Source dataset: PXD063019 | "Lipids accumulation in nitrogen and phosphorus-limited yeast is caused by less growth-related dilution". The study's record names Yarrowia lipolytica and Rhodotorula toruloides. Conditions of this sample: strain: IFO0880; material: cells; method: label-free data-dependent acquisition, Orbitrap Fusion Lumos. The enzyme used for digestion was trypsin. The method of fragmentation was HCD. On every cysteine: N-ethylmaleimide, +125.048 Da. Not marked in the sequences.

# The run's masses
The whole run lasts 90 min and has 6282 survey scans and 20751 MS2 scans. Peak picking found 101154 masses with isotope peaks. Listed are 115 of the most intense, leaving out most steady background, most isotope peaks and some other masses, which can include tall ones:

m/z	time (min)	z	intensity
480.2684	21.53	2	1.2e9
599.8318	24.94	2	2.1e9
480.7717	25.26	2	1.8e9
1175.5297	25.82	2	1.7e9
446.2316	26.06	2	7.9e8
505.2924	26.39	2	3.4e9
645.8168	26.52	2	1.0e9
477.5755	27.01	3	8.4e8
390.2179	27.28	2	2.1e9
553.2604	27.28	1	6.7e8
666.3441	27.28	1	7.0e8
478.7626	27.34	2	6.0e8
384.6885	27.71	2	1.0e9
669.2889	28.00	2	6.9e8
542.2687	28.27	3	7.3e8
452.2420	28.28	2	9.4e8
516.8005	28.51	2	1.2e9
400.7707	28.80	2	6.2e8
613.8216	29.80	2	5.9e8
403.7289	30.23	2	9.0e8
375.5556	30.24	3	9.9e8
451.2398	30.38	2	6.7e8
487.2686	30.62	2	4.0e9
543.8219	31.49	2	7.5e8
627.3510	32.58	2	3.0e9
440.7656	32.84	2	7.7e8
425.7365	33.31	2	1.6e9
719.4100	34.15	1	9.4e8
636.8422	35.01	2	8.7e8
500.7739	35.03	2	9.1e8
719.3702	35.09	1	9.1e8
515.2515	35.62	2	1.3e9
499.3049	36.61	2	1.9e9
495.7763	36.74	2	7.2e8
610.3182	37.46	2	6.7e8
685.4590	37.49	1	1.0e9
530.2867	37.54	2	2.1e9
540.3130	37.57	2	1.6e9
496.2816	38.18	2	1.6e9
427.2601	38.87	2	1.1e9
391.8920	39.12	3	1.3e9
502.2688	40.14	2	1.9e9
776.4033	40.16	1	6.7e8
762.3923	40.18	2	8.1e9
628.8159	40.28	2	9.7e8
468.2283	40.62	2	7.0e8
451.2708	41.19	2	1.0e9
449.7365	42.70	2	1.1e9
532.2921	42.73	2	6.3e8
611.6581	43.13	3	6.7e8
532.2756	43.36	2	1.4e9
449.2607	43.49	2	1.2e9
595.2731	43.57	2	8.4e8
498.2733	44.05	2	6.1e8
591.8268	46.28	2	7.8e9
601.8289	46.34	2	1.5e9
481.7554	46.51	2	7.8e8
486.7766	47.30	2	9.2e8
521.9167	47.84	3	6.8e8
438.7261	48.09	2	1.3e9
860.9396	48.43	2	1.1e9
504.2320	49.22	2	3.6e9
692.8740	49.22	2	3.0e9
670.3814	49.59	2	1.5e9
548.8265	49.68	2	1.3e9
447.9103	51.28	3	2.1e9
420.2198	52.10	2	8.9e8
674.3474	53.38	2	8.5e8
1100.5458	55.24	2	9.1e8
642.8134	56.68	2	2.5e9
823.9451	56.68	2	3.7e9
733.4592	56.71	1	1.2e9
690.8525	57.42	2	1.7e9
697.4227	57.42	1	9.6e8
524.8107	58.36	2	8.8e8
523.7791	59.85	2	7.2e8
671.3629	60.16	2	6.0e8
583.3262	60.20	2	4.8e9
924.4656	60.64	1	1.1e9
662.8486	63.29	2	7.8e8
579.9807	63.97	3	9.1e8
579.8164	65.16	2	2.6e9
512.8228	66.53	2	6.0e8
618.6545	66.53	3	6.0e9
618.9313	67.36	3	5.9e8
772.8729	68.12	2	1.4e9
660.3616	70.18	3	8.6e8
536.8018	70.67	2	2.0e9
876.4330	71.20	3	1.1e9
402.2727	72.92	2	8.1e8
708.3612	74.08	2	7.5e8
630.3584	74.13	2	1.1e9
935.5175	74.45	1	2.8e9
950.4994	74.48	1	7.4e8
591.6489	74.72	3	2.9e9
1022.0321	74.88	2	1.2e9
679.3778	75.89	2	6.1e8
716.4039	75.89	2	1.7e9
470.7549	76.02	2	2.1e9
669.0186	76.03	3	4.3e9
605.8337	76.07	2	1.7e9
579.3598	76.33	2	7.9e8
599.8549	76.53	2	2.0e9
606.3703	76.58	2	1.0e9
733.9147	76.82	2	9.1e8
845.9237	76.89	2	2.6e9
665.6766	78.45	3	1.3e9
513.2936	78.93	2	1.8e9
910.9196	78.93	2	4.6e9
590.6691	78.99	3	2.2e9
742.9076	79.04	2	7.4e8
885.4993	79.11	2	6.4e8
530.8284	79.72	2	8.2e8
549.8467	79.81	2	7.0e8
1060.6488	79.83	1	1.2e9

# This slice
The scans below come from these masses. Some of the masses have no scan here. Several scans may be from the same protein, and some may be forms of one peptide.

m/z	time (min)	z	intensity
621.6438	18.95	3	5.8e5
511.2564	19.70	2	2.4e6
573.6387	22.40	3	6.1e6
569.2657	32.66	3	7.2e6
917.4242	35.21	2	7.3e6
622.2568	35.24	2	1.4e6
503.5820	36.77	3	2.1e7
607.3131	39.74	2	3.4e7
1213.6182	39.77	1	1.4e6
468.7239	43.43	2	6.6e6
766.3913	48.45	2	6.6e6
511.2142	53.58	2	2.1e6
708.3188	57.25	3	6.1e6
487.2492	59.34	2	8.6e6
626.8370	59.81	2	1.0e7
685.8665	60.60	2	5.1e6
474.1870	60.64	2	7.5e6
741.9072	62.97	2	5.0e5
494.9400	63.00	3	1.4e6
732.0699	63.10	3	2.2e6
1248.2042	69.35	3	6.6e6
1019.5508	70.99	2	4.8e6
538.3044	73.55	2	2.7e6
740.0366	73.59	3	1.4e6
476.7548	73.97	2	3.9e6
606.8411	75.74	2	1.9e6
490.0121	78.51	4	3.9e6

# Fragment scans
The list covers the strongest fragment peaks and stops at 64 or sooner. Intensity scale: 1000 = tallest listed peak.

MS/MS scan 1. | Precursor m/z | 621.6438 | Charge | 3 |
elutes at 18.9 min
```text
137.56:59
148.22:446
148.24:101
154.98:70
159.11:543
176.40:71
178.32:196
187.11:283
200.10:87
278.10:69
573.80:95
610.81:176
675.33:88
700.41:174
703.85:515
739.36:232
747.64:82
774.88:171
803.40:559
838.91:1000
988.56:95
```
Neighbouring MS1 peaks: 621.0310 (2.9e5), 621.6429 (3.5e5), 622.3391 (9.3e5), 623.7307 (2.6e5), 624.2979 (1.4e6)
Matched peaks: 838.91 (y19^2+), 803.40 (y18^2+), 159.11 (a2), 703.85 (y15^2+), 187.11 (b2), 739.36 (y16^2+), 610.81 (y13^2+), 700.41 (y7), 774.88 (y17^2+), 675.33 (y14^2+), 200.10 (internal AGA)
Call: SVAGAAGEGSTSSTPTAAGRK
How sure: 0.90

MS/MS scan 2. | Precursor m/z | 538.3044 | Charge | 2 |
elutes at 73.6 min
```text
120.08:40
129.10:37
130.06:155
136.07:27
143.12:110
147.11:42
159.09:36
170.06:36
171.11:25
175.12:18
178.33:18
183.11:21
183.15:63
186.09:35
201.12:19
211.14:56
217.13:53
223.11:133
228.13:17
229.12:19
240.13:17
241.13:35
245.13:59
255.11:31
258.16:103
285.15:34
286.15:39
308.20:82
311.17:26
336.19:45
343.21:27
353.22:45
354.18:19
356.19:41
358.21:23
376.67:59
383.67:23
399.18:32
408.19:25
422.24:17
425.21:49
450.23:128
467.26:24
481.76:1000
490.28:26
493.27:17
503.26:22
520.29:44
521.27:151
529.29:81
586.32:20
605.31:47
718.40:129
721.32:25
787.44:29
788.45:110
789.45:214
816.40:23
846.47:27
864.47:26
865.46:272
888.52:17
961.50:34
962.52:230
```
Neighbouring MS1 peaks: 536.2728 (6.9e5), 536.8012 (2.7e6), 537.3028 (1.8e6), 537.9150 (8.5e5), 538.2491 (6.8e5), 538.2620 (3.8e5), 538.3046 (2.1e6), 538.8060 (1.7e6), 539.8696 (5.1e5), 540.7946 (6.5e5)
Matched peaks: 481.76 (y8^2+), 865.46 (y7), 962.52 (y8), 718.40 (y6), 183.15 (a2), 245.13 (internal PF), 211.14 (b2), 217.13 (internal PF-CO), 605.31 (y5), 147.11 (y1), 120.08 (immonium F), 129.10 (y1-H2O), 490.28 (y4), 358.21 (b3), 586.32 (b5), 201.12 (internal LD-CO), 229.12 (internal LD)
Call: IPFLDITEK
How sure: 0.99

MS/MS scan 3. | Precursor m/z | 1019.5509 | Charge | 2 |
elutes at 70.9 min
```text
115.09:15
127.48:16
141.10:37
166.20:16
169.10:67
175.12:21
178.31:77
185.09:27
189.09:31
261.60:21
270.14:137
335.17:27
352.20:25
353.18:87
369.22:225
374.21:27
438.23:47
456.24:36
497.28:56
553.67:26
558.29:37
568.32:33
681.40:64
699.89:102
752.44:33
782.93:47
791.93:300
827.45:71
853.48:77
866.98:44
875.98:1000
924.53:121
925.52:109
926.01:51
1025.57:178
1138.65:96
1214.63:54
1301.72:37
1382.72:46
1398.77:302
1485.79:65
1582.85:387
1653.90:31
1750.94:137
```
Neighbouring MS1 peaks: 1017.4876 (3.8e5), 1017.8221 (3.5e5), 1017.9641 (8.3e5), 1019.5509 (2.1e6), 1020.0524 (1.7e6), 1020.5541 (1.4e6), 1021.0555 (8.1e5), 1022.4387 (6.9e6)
Matched peaks: 875.98 (y17^2+), 1582.85 (y15), 1398.77 (y13), 791.93 (y15^2+), 369.22 (y3), 1025.57 (y10), 270.14 (b3-H2O), 1750.94 (y17), 924.53 (y9), 925.52 (y18^2+), 699.89 (y13^2+), 1138.65 (y11), 353.18 (internal PAPS), 853.48 (y8), 827.45 (y16^2+), 169.10 (internal PA), 1485.79 (y14), 681.40 (y6), 497.28 (y4), 438.23 (b5-H2O), 782.93 (y15-H2O^2+), 866.98 (y17-H2O^2+), 1301.72 (y12), 558.29 (internal PSPYL), 141.10 (internal PA-CO), 456.24 (b5), 568.32 (y5), 752.44 (y7), 189.09 (b2), 1653.90 (y16), 374.21 (internal PYL), 185.09 (internal PS), 352.20 (y3-NH3), 175.12 (y1)
Call: TSVPAPSPYLTATALAQPPR
How sure: 0.99

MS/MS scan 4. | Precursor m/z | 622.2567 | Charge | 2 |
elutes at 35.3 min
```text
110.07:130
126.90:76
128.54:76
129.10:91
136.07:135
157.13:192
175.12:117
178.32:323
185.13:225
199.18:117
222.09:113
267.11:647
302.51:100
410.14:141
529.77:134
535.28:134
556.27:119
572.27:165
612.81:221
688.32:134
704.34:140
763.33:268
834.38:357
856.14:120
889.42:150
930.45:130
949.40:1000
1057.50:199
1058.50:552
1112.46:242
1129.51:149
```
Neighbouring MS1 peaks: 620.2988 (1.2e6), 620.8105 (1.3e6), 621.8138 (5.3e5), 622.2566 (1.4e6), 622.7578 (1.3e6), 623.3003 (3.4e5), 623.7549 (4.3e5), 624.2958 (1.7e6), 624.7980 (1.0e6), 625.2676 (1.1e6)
Matched peaks: 949.40 (y8), 267.11 (a2), 834.38 (y7), 763.33 (y6), 1112.46 (y9), 410.14 (b3), 136.07 (immonium Y), 535.28 (y5), 175.12 (y1)
Call: MYDACSTTAR
How sure: 0.99

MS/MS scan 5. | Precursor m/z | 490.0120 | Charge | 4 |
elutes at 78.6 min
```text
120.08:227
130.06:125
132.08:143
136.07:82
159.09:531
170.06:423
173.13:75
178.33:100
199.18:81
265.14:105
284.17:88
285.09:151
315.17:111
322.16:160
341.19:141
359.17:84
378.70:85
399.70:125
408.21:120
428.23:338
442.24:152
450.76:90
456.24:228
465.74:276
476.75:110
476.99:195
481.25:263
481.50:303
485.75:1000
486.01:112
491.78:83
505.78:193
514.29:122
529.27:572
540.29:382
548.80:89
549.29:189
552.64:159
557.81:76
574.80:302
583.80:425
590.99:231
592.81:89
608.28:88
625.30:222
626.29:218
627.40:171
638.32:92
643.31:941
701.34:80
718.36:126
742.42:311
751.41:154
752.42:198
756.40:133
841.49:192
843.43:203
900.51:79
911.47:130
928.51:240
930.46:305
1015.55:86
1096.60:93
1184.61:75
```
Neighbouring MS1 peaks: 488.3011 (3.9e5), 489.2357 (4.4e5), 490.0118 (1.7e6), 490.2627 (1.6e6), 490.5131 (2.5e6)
Matched peaks: 485.75 (p-NH3^4+), 643.31 (y6), 529.27 (y5), 159.09 (immonium W), 428.23 (y4), 930.46 (y9), 465.74 (y9^2+), 928.51 (b7), 590.99 (y16^3+), 456.24 (b7-NH3^2+), 120.08 (immonium F), 625.30 (y6-H2O), 626.29 (y6-NH3), 843.43 (y8), 505.78 (b8-NH3^2+), 549.29 (b9-NH3^2+), 322.16 (y6^2+), 552.64 (y15^3+), 341.19 (y3), 756.40 (y7), 911.47 (b7-NH3), 718.36 (b5), 399.70 (b6-NH3^2+), 514.29 (b8^2+), 408.21 (b6^2+), 486.01 (p-NH3^4+ isotope), 265.14 (y5^2+), 1096.60 (b9-H2O), 548.80 (b9-H2O^2+), 592.81 (b10-NH3^2+), 284.17 (y2), 378.70 (y7^2+), 701.34 (b5-NH3), 900.51 (a7), 557.81 (b9^2+), 1184.61 (b10-NH3)
Call: WDFRLPLVSSINTSGHK
How sure: 0.99

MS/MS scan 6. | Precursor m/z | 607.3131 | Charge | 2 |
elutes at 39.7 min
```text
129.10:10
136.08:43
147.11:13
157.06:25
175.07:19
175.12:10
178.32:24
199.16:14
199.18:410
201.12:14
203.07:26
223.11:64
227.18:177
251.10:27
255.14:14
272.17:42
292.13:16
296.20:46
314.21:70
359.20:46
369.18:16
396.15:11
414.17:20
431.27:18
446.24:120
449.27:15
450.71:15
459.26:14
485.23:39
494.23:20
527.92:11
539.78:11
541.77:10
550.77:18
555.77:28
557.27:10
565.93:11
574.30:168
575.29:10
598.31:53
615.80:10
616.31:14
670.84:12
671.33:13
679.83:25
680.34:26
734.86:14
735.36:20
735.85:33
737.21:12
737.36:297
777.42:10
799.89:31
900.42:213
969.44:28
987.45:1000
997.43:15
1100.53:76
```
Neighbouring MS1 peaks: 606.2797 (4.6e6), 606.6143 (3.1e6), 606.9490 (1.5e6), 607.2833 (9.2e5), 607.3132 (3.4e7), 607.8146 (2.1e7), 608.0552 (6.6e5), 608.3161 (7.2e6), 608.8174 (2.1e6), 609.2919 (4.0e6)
Matched peaks: 987.45 (y8), 199.18 (a2), 737.36 (y6), 900.42 (y7), 227.18 (b2), 574.30 (y5), 446.24 (y4), 1100.53 (y9), 314.21 (b3), 223.11 (internal SY-CO), 598.31 (p-H2O^2+), 296.20 (b3-H2O), 359.20 (y3), 136.08 (immonium Y), 272.17 (y2), 485.23 (y8-H2O^2+), 969.44 (y8-H2O), 251.10 (internal SY), 157.06 (internal SS-H2O), 494.23 (y8^2+), 414.17 (internal SYY), 175.07 (internal SS), 550.77 (y9^2+), 292.13 (internal YQ), 369.18 (y6^2+), 450.71 (y7^2+), 255.14 (y2-NH3), 459.26 (b4-H2O), 201.12 (internal LS), 396.15 (internal SYY-H2O), 541.77 (y9-H2O^2+), 175.12 (y1), 557.27 (y5-NH3)
Call: LLSYYQSSPR
How sure: 0.99

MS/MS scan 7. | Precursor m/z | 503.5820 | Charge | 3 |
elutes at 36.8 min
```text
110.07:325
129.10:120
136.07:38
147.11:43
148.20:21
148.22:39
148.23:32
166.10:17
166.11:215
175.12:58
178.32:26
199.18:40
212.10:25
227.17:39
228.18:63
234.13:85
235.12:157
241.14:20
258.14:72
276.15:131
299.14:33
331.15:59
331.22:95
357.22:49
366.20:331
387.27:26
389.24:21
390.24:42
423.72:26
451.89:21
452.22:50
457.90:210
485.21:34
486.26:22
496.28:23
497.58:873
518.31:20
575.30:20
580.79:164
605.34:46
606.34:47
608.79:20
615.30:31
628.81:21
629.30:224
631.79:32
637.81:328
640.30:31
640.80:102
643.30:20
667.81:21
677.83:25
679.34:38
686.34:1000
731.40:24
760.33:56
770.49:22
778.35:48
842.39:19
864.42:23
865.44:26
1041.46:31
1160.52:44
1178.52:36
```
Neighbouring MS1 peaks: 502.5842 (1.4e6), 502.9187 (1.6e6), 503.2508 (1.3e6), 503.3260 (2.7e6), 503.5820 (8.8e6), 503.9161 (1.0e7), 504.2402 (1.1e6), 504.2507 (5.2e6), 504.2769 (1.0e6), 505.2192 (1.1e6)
Matched peaks: 686.34 (y12^2+), 497.58 (p-H2O^3+), 366.20 (y5^2+), 637.81 (y11^2+), 110.07 (immonium H), 629.30 (y11-NH3^2+), 166.11 (y2^2+), 457.90 (y12^3+), 580.79 (y10^2+), 235.12 (b2), 331.22 (y2), 331.15 (b3-H2O), 175.12 (y1), 760.33 (b8-H2O), 778.35 (b8), 1160.52 (b11-H2O), 1178.52 (b11), 615.30 (y4-NH3), 423.72 (y6^2+), 212.10 (internal PN), 677.83 (y12-NH3^2+), 731.40 (y5), 667.81 (b12^2+), 628.81 (y11-H2O^2+)
Call: HPNSGGIDVWDRR
How sure: 0.99

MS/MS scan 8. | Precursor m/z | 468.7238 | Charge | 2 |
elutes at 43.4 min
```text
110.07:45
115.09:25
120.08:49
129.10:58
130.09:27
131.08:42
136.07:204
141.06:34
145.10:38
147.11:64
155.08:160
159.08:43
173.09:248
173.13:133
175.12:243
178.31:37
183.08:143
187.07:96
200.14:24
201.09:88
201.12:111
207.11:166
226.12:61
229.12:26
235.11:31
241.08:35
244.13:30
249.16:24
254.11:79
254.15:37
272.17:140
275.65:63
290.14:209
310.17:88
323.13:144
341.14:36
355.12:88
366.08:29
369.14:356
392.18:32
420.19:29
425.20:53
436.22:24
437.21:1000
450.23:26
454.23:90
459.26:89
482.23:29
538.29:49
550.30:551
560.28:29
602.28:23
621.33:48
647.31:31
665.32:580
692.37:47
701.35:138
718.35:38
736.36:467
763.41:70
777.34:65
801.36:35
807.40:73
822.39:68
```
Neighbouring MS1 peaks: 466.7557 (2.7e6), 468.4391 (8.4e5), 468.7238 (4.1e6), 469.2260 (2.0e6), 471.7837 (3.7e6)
Matched peaks: 437.21 (y3), 665.32 (y5), 550.30 (y4), 736.36 (y6), 369.14 (b4-H2O), 173.09 (a2), 175.12 (y1), 290.14 (y2), 183.08 (b2-H2O), 201.12 (internal DI-CO), 187.07 (internal AD), 201.09 (b2), 254.11 (b3-H2O), 807.40 (y7), 275.65 (y4^2+), 120.08 (immonium F), 159.08 (internal AD-CO), 718.35 (y6-H2O), 244.13 (a3), 420.19 (y3-NH3), 482.23 (b5-H2O), 229.12 (internal DI)
Call: EAADIFDR
How sure: 0.99

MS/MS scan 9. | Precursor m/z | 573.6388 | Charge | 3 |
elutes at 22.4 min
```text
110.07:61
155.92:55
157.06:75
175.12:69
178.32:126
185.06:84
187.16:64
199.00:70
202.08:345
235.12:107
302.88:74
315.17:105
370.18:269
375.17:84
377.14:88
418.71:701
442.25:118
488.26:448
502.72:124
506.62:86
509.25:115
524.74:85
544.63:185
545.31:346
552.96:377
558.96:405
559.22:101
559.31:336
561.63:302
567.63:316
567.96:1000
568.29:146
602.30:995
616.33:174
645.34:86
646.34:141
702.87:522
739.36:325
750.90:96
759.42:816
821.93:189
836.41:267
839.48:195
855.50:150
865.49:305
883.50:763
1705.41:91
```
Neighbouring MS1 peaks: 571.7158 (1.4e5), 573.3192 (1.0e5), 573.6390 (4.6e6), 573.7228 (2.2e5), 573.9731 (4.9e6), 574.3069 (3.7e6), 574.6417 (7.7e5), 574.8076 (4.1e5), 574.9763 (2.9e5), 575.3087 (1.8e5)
Matched peaks: 567.96 (p-NH3^3+), 602.30 (y5), 759.42 (y13^2+), 883.50 (b8), 418.71 (y7^2+), 702.87 (y12^2+), 488.26 (y4), 202.08 (b2), 559.31 (b10^2+), 739.36 (y6), 567.63 (p-H2O^3+), 865.49 (b8-H2O), 370.18 (y6^2+), 836.41 (y7), 544.63 (y14^3+), 616.33 (b11^2+), 855.50 (a8), 646.34 (y11^2+), 442.25 (b8^2+), 235.12 (internal PH), 315.17 (b3), 750.90 (y13-NH3^2+), 506.62 (y13^3+), 185.06 (b2-NH3), 175.12 (y1), 110.07 (immonium H)
Call: SNLLRPTTPHNGQQR
How sure: 0.99

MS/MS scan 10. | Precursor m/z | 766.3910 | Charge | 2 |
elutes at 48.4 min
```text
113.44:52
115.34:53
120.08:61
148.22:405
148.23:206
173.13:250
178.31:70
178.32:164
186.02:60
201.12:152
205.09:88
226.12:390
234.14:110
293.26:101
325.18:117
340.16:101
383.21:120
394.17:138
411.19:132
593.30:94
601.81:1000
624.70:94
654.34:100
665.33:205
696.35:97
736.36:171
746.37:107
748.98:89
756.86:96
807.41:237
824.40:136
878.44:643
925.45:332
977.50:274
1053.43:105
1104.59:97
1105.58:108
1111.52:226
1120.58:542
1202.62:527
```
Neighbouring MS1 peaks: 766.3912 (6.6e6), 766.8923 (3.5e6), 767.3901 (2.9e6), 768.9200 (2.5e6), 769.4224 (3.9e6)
Matched peaks: 601.81 (y13^2+), 878.44 (y10), 1202.62 (y13), 226.12 (internal PQ), 977.50 (y11), 173.13 (a2), 807.41 (y9), 665.33 (y7), 736.36 (y8), 201.12 (b2), 325.18 (internal PQV), 234.14 (y2), 1105.58 (y12), 654.34 (b6), 593.30 (y13-NH3^2+)
Call: SLEPQVAAAGGMSVSK
How sure: 0.99

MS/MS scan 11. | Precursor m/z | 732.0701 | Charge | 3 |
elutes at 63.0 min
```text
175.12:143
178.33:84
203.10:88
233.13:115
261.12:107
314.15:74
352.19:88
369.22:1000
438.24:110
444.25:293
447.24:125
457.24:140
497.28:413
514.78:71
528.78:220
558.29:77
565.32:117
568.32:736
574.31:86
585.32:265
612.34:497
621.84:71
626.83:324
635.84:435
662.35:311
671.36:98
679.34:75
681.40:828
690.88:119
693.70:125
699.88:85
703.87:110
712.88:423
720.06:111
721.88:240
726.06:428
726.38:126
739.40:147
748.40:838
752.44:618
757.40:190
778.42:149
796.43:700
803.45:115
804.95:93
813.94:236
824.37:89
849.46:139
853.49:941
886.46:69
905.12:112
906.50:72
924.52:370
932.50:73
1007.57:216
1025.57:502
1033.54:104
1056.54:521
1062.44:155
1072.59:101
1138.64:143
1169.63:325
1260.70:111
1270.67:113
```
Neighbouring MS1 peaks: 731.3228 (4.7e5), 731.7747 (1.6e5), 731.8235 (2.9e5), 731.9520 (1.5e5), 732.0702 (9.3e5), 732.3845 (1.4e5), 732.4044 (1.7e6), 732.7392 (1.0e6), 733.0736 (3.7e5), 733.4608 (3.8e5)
Against scan 3, this peptide measures about 156.10 Da heavier. Shared peaks include that scan's y4, y5, y6, y7, y8, y9, y10 and y11. Moved by the same mass: that scan's b5 to 612.34 (b6 here).
Matched peaks: 369.22 (y3), 853.49 (y8), 748.40 (b15-H2O^2+), 681.40 (y6), 568.32 (y5), 796.43 (b8), 752.44 (y7), 1056.54 (b10), 1025.57 (y10), 612.34 (b6), 635.84 (b12^2+), 726.06 (p-H2O^3+), 712.88 (b14-H2O^2+), 497.28 (y4), 924.52 (y9), 1169.63 (b11), 626.83 (b12-H2O^2+), 662.35 (b13-H2O^2+), 444.25 (b4), 585.32 (b11^2+), 721.88 (b14^2+), 813.94 (b16^2+), 528.78 (b10^2+), 1007.57 (y10-H2O), 757.40 (b15^2+), 778.42 (b8-H2O), 175.12 (y1), 1138.64 (y11), 849.46 (b17^2+), 447.24 (b9^2+), 690.88 (y13-H2O^2+), 233.13 (internal PY-CO), 1270.67 (b12), 438.24 (b9-H2O^2+), 261.12 (internal PY), 671.36 (b13^2+), 352.19 (y3-NH3), 558.29 (internal PSPYL), 906.50 (y9-H2O)
Call: RTSVPAPSPYLTATALAQPPR
How sure: 0.99

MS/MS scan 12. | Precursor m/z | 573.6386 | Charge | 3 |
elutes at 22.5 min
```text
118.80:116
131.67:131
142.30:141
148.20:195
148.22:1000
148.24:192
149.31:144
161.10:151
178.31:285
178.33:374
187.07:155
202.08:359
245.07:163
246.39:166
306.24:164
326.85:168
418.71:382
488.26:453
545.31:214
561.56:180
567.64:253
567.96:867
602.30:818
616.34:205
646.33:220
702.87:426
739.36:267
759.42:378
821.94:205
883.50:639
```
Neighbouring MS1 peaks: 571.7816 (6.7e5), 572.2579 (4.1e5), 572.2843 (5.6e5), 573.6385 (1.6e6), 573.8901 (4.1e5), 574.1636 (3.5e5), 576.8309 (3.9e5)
The same precursor as scan 9 and at about the same time. Recurring here: scan 9's b11^2+, y4, y5, y6, y7^2+, y11^2+, y12^2+ and y13^2+.
Matched peaks: 567.96 (p-NH3^3+), 602.30 (y5), 883.50 (b8), 488.26 (y4), 702.87 (y12^2+), 418.71 (y7^2+), 759.42 (y13^2+), 202.08 (b2), 739.36 (y6), 567.64 (p-H2O^3+), 646.33 (y11^2+), 616.34 (b11^2+)
Call: SNLLRPTTPHNGQQR
How sure: 0.99

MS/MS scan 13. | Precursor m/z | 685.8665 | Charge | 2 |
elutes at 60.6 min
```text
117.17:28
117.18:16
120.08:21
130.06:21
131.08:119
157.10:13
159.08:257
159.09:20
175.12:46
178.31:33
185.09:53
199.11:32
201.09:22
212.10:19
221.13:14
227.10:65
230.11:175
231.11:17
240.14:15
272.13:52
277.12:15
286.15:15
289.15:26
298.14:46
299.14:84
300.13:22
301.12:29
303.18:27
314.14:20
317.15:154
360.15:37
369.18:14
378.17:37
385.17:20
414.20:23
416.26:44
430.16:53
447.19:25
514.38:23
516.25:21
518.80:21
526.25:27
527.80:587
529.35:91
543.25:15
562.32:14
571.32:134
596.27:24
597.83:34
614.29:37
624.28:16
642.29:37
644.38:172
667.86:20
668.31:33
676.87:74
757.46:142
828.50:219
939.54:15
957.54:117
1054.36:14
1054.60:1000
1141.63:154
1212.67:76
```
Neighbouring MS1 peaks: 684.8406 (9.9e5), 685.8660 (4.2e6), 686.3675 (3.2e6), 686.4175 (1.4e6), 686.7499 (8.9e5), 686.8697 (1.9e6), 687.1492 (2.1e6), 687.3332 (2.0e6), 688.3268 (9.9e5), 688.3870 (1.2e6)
Matched peaks: 1054.60 (y9), 527.80 (y9^2+), 159.08 (b2), 828.50 (y7), 230.11 (b3), 644.38 (y5), 317.15 (b4), 1141.63 (y10), 757.46 (y6), 571.32 (y10^2+), 131.08 (a2), 957.54 (y8), 529.35 (y4), 299.14 (b4-H2O), 1212.67 (y11), 676.87 (p-H2O^2+), 227.10 (internal PE), 185.09 (internal SP), 298.14 (internal PEA), 175.12 (y1), 416.26 (y3), 614.29 (b7), 597.83 (y11-H2O^2+), 199.11 (internal PE-CO), 526.25 (internal PEAID), 303.18 (y2), 289.15 (a4), 596.27 (b7-H2O), 414.20 (b5), 201.09 (internal EA), 518.80 (y9-H2O^2+), 385.17 (internal ASPE), 314.14 (internal SPE), 212.10 (b3-H2O), 286.15 (y2-NH3), 939.54 (y8-H2O), 562.32 (y10-H2O^2+), 157.10 (internal SP-CO)
Call: SAASPEAIDLLQR
How sure: 0.99

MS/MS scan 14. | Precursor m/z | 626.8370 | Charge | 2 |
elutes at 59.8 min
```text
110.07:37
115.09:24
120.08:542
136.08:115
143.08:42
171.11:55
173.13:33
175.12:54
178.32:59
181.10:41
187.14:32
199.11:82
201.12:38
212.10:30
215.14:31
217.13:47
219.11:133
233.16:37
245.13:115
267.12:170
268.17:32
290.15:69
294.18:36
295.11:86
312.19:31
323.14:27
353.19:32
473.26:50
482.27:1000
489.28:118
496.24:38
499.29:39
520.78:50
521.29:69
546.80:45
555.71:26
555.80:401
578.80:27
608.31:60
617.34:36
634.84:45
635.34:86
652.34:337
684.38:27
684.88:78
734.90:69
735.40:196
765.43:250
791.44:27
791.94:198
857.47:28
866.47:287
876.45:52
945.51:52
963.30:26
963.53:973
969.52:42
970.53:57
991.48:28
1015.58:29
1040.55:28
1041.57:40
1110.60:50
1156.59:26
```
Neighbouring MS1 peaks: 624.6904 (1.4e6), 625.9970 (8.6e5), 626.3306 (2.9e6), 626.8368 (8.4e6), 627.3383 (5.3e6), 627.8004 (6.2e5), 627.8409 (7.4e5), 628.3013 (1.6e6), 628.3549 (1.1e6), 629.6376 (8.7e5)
Matched peaks: 482.27 (y8^2+), 963.53 (y8), 120.08 (immonium F), 555.80 (y9^2+), 652.34 (y5), 866.47 (y7), 765.43 (y6), 219.11 (internal AF), 489.28 (y4), 136.08 (immonium Y), 245.13 (internal FP), 199.11 (internal PT), 290.15 (b3), 171.11 (internal PT-CO), 175.12 (y1), 945.51 (y8-H2O), 473.26 (y8-H2O^2+), 1110.60 (y9), 217.13 (internal FP-CO), 546.80 (y9-H2O^2+), 143.08 (b2), 181.10 (internal PT-H2O), 294.18 (internal PTL-H2O), 187.14 (internal TL-CO), 215.14 (internal TL), 312.19 (internal PTL), 115.09 (a2)
Call: AAFPTLYSQVR
How sure: 0.99

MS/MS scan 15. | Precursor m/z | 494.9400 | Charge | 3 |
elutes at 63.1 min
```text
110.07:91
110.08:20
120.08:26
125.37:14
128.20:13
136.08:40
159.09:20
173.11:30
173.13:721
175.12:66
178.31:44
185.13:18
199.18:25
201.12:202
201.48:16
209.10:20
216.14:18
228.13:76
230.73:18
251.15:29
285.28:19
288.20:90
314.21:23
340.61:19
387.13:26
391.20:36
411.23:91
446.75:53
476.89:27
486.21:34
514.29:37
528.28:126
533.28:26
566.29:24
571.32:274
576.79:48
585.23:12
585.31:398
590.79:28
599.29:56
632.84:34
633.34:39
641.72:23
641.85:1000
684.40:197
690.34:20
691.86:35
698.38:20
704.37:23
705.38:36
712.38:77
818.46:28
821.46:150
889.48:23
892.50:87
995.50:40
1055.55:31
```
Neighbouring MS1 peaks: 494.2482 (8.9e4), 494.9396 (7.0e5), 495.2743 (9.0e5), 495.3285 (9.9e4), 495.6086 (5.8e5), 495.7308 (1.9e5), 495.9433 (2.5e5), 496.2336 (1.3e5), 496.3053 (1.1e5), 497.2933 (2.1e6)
Matched peaks: 641.85 (y11^2+), 173.13 (a2), 585.31 (y10^2+), 571.32 (y5), 201.12 (b2), 684.40 (y6), 821.46 (y7), 528.28 (y9^2+), 110.07 (immonium H), 411.23 (y7^2+), 288.20 (y2), 892.50 (y8), 228.13 (internal LN), 175.12 (y1), 446.75 (y8^2+), 576.79 (y10-NH3^2+), 136.08 (immonium Y), 633.34 (y11-NH3^2+), 514.29 (y4), 391.20 (b7-H2O^2+), 486.21 (internal NYAH), 632.84 (y11-H2O^2+), 1055.55 (y9), 251.15 (internal HL), 314.21 (b3), 209.10 (internal AH), 698.38 (y12^2+)
Call: SLLNYAHLGPEIR
How sure: 0.95
Close rivals: SLLNYAHIGPEIR (confidence 0.05)
Leucine and isoleucine cannot be told apart here.

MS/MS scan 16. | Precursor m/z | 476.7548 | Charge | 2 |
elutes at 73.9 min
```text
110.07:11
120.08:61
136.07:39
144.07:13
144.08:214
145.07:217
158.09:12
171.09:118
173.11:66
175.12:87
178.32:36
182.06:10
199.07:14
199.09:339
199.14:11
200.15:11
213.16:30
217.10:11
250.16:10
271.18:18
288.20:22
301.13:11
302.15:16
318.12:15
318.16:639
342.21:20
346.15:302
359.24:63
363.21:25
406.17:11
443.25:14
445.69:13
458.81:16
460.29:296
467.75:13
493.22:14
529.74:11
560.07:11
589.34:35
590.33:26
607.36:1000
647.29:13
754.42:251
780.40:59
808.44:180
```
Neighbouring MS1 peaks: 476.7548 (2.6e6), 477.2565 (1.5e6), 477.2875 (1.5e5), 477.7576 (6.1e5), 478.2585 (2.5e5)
Matched peaks: 460.29 (y4), 175.12 (y1), 359.24 (y3), 120.08 (immonium F), 288.20 (y2), 342.21 (y3-NH3), 271.18 (y2-NH3), 493.22 (b3), 467.75 (p-H2O^2+), 158.09 (y1-NH3)
Call: [Acetyl]-M[Oxidation]FRTALR
How sure: 0.70

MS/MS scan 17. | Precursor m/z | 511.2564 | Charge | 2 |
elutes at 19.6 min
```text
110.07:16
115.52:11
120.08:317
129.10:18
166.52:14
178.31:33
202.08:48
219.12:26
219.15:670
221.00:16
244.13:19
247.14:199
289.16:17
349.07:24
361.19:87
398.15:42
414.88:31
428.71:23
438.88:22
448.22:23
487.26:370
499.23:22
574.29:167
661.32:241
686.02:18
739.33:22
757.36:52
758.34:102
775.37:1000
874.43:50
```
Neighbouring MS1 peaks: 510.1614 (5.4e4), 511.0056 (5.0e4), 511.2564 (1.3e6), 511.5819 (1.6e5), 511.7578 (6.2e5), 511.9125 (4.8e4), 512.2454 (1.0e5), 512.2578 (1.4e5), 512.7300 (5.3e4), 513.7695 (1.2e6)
Matched peaks: 775.37 (y8), 219.15 (a2), 487.26 (y5), 120.08 (immonium F), 661.32 (y7), 247.14 (b2), 574.29 (y6), 758.34 (y8-NH3), 361.19 (b3), 757.36 (y8-H2O), 874.43 (y9), 202.08 (internal NS), 428.71 (y9-H2O^2+), 448.22 (b4), 244.13 (y5^2+), 289.16 (y3)
Call: FVNSSPTGGR
How sure: 0.99

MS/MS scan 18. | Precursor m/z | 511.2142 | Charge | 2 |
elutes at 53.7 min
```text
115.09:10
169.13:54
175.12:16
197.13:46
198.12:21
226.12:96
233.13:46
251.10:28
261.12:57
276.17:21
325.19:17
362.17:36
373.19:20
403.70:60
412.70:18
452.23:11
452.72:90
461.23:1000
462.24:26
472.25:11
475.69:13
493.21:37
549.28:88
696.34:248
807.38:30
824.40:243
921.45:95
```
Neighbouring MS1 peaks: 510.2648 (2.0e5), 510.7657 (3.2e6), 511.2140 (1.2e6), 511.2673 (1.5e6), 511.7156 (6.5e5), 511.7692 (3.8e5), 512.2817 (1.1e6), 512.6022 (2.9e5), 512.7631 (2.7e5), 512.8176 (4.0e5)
Matched peaks: 175.12 (y1), 475.69 (y7^2+)
Call: APDMMDWR
How sure: 0.90
Further peaks fit a co-eluting peptide: VPQFSWTR (2+), giving 197.13 (b2), 276.17 (y2), 325.19 (b3), 462.24 (y3), 472.25 (b4), 549.28 (y4), 696.34 (y5), 824.40 (y6), 921.45 (y7)

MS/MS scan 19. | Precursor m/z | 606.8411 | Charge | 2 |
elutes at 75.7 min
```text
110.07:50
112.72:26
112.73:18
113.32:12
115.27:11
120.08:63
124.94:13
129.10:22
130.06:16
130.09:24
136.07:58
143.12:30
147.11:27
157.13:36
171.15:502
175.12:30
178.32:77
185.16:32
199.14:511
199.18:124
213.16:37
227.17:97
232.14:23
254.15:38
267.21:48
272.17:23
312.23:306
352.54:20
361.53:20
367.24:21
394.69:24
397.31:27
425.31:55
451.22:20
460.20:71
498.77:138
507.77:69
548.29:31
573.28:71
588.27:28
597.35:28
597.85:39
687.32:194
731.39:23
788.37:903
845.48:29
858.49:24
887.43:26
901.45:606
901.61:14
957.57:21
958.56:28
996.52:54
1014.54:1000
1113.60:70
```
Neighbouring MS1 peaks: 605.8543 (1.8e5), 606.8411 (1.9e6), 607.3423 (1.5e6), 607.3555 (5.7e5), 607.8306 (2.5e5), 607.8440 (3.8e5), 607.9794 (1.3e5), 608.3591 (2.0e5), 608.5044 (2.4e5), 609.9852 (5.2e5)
Matched peaks: 1014.54 (y8), 788.37 (y6), 901.45 (y7), 199.14 (b2), 171.15 (a2), 312.23 (b3), 687.32 (y5), 498.77 (y8-H2O^2+), 199.18 (internal LL-CO), 227.17 (internal LL), 573.28 (y4), 460.20 (y3), 1113.60 (y9), 507.77 (y8^2+), 425.31 (b4), 213.16 (internal VL), 185.16 (internal VL-CO), 175.12 (y1), 397.31 (a4), 394.69 (y6^2+), 232.14 (y2)
Call: VVLLTNLCGR
How sure: 0.99

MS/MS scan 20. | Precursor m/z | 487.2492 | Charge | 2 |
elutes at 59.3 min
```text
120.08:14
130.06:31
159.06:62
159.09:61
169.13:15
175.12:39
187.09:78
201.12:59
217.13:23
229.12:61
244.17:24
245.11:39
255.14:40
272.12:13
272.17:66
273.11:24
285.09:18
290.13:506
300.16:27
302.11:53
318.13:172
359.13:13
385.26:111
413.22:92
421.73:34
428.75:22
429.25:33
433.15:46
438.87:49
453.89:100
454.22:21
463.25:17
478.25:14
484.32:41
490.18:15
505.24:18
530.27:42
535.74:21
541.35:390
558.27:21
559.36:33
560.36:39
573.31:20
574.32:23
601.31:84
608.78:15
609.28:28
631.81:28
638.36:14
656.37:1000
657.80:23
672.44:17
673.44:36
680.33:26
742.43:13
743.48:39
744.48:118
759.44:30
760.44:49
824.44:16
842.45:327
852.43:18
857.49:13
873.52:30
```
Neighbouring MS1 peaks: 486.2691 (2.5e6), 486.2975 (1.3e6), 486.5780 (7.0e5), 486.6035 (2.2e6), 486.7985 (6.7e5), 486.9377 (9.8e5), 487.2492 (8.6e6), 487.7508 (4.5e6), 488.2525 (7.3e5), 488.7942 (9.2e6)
Matched peaks: 656.37 (y6), 290.13 (a2), 541.35 (y5), 842.45 (y7), 318.13 (b2), 385.26 (y3), 413.22 (y7-NH3^2+), 272.17 (y2), 159.09 (immonium W), 302.11 (internal WD), 433.15 (b3), 484.32 (y4), 255.14 (y2-NH3), 175.12 (y1), 421.73 (y7^2+), 824.44 (y7-H2O), 490.18 (b4), 478.25 (p-H2O^2+), 638.36 (y6-H2O), 272.12 (internal DGV), 359.13 (internal WDG)
Call: MWDGVLPR
How sure: 0.99

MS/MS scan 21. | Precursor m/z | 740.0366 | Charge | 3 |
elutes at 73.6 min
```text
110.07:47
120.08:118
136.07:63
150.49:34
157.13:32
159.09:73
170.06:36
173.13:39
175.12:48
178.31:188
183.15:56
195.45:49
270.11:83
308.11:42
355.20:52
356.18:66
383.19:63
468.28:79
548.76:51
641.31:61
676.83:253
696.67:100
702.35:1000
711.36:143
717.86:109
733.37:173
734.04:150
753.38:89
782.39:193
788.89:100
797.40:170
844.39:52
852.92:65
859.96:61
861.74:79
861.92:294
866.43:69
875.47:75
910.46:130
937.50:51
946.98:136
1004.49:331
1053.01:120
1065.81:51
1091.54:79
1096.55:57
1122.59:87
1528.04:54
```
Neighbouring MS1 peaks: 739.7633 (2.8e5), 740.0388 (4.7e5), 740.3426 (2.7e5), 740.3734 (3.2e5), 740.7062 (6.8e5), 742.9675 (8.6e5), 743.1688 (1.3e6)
Matched peaks: 702.35 (y19^3+), 1004.49 (y18^2+), 861.92 (y15^2+), 676.83 (y12^2+), 782.39 (y7), 733.37 (y13^2+), 797.40 (y14^2+), 734.04 (p-H2O^3+), 711.36 (y6), 946.98 (y17^2+), 910.46 (y8), 1053.01 (y19^2+), 788.89 (y14-NH3^2+), 753.38 (b7), 1122.59 (b11), 270.11 (internal PDG), 159.09 (immonium W), 356.18 (y6^2+), 852.92 (y15-H2O^2+), 383.19 (b4), 641.31 (y11^2+), 1096.55 (y9), 183.15 (a2), 355.20 (a4), 937.50 (b9), 175.12 (y1), 110.07 (immonium H)
Call: LPDGLEQLAANWQAHQEAAR
How sure: 0.99

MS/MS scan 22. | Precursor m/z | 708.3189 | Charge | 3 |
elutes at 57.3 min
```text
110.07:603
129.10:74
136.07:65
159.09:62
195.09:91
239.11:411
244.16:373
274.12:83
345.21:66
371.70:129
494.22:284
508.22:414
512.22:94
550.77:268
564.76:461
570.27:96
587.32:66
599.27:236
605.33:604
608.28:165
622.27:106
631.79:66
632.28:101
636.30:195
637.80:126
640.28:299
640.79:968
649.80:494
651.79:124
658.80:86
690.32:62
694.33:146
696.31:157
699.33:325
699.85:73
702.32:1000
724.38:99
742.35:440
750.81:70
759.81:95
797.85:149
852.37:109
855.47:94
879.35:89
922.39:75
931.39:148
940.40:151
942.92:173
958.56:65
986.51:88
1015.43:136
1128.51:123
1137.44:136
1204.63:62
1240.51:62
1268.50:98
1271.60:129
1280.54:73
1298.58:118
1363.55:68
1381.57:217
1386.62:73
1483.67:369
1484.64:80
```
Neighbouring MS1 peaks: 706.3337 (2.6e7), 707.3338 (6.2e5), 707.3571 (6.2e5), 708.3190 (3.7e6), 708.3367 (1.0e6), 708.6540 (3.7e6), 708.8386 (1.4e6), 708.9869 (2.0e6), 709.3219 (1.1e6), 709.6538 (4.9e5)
Matched peaks: 702.32 (p-H2O^3+), 605.33 (y5), 110.07 (immonium H), 742.35 (y12^2+), 239.11 (b2), 244.16 (y2), 1483.67 (y12), 640.28 (b5), 494.22 (b4-H2O), 599.27 (y9-NH3^2+), 1381.57 (b11), 636.30 (y10^2+), 942.92 (y15^2+), 940.40 (b15^2+), 797.85 (y13-NH3^2+), 931.39 (b15-H2O^2+), 1137.44 (b9), 371.70 (y6^2+), 1271.60 (y10), 852.37 (b7), 622.27 (b5-H2O), 724.38 (y6-H2O), 1268.50 (b10), 759.81 (b12^2+), 855.47 (y7), 512.22 (b4), 986.51 (y8), 274.12 (internal SW), 129.10 (y1-H2O), 1386.62 (y11), 750.81 (b12-H2O^2+), 1363.55 (b11-H2O), 587.32 (y5-H2O), 345.21 (y3), 136.07 (immonium Y), 159.09 (immonium W)
Call: HTSWQPDGCMLHPYTPK
How sure: 0.99

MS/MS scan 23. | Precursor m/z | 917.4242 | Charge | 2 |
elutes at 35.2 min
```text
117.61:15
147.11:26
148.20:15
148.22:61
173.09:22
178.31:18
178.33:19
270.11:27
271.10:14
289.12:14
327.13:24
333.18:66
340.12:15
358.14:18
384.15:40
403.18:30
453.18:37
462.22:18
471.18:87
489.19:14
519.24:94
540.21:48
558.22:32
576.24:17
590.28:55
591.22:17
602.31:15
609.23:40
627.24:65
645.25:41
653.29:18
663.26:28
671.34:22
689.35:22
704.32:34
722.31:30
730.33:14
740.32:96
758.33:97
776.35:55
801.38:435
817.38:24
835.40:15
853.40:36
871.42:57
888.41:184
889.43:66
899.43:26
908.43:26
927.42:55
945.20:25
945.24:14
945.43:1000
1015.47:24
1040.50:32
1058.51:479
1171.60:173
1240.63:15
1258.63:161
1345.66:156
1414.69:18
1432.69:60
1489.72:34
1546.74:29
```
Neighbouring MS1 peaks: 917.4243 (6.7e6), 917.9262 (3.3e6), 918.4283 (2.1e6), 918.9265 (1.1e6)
Matched peaks: 945.43 (y10), 1058.51 (y11), 801.38 (y8), 888.41 (y9), 1171.60 (y12), 1258.63 (y13), 1345.66 (y14), 758.33 (b9-H2O), 519.24 (y5), 471.18 (b6-H2O), 333.18 (y3), 889.43 (b10), 1432.69 (y15), 871.42 (b10-H2O), 776.35 (b9), 927.42 (y10-H2O), 590.28 (y6), 645.25 (b8-H2O), 384.15 (b5-H2O), 1489.72 (y16), 704.32 (y7), 558.22 (b7-H2O), 1040.50 (y11-H2O), 1546.74 (y17), 663.26 (b8), 270.11 (b3-H2O), 147.11 (y1), 1015.47 (b12-H2O), 817.38 (y18^2+), 327.13 (b4-H2O), 173.09 (a2), 462.22 (y4), 1414.69 (y15-H2O), 1240.63 (y13-H2O), 289.12 (internal SGGS), 489.19 (b6)
Call: EASGGSSSLIGSPNAGEGEK
How sure: 0.99

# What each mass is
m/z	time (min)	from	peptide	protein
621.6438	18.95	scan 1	SVAGAAGEGSTSSTPTAAGRK	BY PROTMAP: gi|342319729|gb|EGU11676.1| Proteophosphoglycan ppg4 [Rhodotorula glutinis ATCC 204091] (A0A0K3CK69)
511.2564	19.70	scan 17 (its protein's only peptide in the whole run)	FVNSSPTGGR	F-box domain-containing protein (A0A2S9ZYT3) (rests on one peptide)
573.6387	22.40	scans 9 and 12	SNLLRPTTPHNGQQR	BY PROTMAP: gi|472583735|gb|EMS21359.1| ARID/BRIGHT DNA-binding domain containing protein [Rhodosporidium toruloides NP11] gi|647403768|emb|CDR49834.1| RHTO0S39e00232g1_1 [Rhodosporidium toruloides] (A0A0K3CC71)
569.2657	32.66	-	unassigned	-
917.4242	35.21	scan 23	EASGGSSSLIGSPNAGEGEK	BY PROTMAP: gi|472583735|gb|EMS21359.1| ARID/BRIGHT DNA-binding domain containing protein [Rhodosporidium toruloides NP11] gi|647403768|emb|CDR49834.1| RHTO0S39e00232g1_1 [Rhodosporidium toruloides] (A0A0K3CC71)
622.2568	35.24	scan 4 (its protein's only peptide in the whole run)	MYDACSTTAR	Ketol-acid reductoisomerase, mitochondrial (A0A371C6H9) (rests on one peptide)
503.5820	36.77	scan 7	HPNSGGIDVWDRR	FGENESH: predicted gene_4.100 protein (A0A0K3CC39)
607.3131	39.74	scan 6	LLSYYQSSPR	Subtilisin-like serine protease (A0A2T0A9F8)
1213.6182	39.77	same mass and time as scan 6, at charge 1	LLSYYQSSPR	Subtilisin-like serine protease (A0A2T0A9F8)
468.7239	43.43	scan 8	EAADIFDR	FGENESH: predicted gene_10.64 protein (A0A0K3CQA6)
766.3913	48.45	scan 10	SLEPQVAAAGGMSVSK	BY PROTMAP: gi|342319729|gb|EGU11676.1| Proteophosphoglycan ppg4 [Rhodotorula glutinis ATCC 204091] (A0A0K3CK69)
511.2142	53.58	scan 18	APDMMDWR	BY PROTMAP: gi|342319729|gb|EGU11676.1| Proteophosphoglycan ppg4 [Rhodotorula glutinis ATCC 204091] (A0A0K3CK69)
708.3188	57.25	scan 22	HTSWQPDGCMLHPYTPK	FGENESH: predicted gene_4.100 protein (A0A0K3CC39)
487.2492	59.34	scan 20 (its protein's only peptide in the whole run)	MWDGVLPR	Alpha/Beta hydrolase fold (A0A0K3CEH3) (rests on one peptide)
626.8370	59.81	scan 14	AAFPTLYSQVR	Subtilisin-like serine protease (A0A2T0A9F8)
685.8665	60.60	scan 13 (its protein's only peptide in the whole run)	SAASPEAIDLLQR	[RNA-polymerase]-subunit kinase (A0A061ARY4) (rests on one peptide)
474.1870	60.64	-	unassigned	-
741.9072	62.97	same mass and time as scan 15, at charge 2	SLLNYAHLGPEIR	FGENESH: predicted gene_10.64 protein (A0A0K3CQA6)
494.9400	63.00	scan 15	SLLNYAHLGPEIR	FGENESH: predicted gene_10.64 protein (A0A0K3CQA6)
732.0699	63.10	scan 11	RTSVPAPSPYLTATALAQPPR	BY PROTMAP: gi|342319729|gb|EGU11676.1| Proteophosphoglycan ppg4 [Rhodotorula glutinis ATCC 204091] (A0A0K3CK69)
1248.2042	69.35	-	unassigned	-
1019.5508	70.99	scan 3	TSVPAPSPYLTATALAQPPR	BY PROTMAP: gi|342319729|gb|EGU11676.1| Proteophosphoglycan ppg4 [Rhodotorula glutinis ATCC 204091] (A0A0K3CK69)
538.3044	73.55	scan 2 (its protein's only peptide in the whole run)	IPFLDITEK	Short-chain dehydrogenase/reductase SDR (A0A511KBX0) (rests on one peptide)
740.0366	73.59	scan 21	LPDGLEQLAANWQAHQEAAR	BY PROTMAP: gi|342319729|gb|EGU11676.1| Proteophosphoglycan ppg4 [Rhodotorula glutinis ATCC 204091] (A0A0K3CK69)
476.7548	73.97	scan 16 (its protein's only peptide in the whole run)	[Acetyl]-M[Oxidation]FRTALR (uncertain)	RHTO0S01e15500g1_1 (A0A061AN42), if the peptide is right (rests on one peptide)
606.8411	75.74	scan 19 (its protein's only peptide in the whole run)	VVLLTNLCGR	G-patch domain-containing protein (A0A0K3CCE3) (rests on one peptide)
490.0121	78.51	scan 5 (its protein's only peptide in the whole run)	WDFRLPLVSSINTSGHK	Glutamate decarboxylase (A0A2S9ZZK6) (rests on one peptide)

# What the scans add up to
- Scans 1, 3, 10, 11, 18 and 21: 6 peptides of BY PROTMAP: gi|342319729|gb|EGU11676.1| Proteophosphoglycan ppg4 [Rhodotorula glutinis ATCC 204091] (FGENESH: predicted gene_6.404, A0A0K3CK69). These scans cover residues 410-425, 2524-2543, 3228-3235, 3446-3466 and 3785-3805 of its 3827 residues.
- Scans 6 and 14: 2 peptides of Subtilisin-like serine protease (AAT19DRAFT_15014, A0A2T0A9F8). These scans cover residues 483-492 and 852-862 of its 944 residues.
- Scans 7 and 22: 2 peptides of FGENESH: predicted gene_4.100 protein (FGENESH: predicted gene_4.100, A0A0K3CC39). These scans cover residues 64-80 and 177-189 of its 1130 residues.
- Scans 8 and 15: 2 peptides of FGENESH: predicted gene_10.64 protein (FGENESH: predicted gene_10.64, A0A0K3CQA6). These scans cover residues 601-608 and 862-874 of its 1029 residues.
- Scans 9, 12 and 23: 2 peptides of BY PROTMAP: gi|472583735|gb|EMS21359.1| ARID/BRIGHT DNA-binding domain containing protein [Rhodosporidium toruloides NP11] gi|647403768|emb|CDR49834.1| RHTO0S39e00232g1_1 [Rhodosporidium toruloides] (FGENESH: predicted gene_4.135, A0A0K3CC71). These scans cover residues 899-913 and 958-977 of its 1256 residues.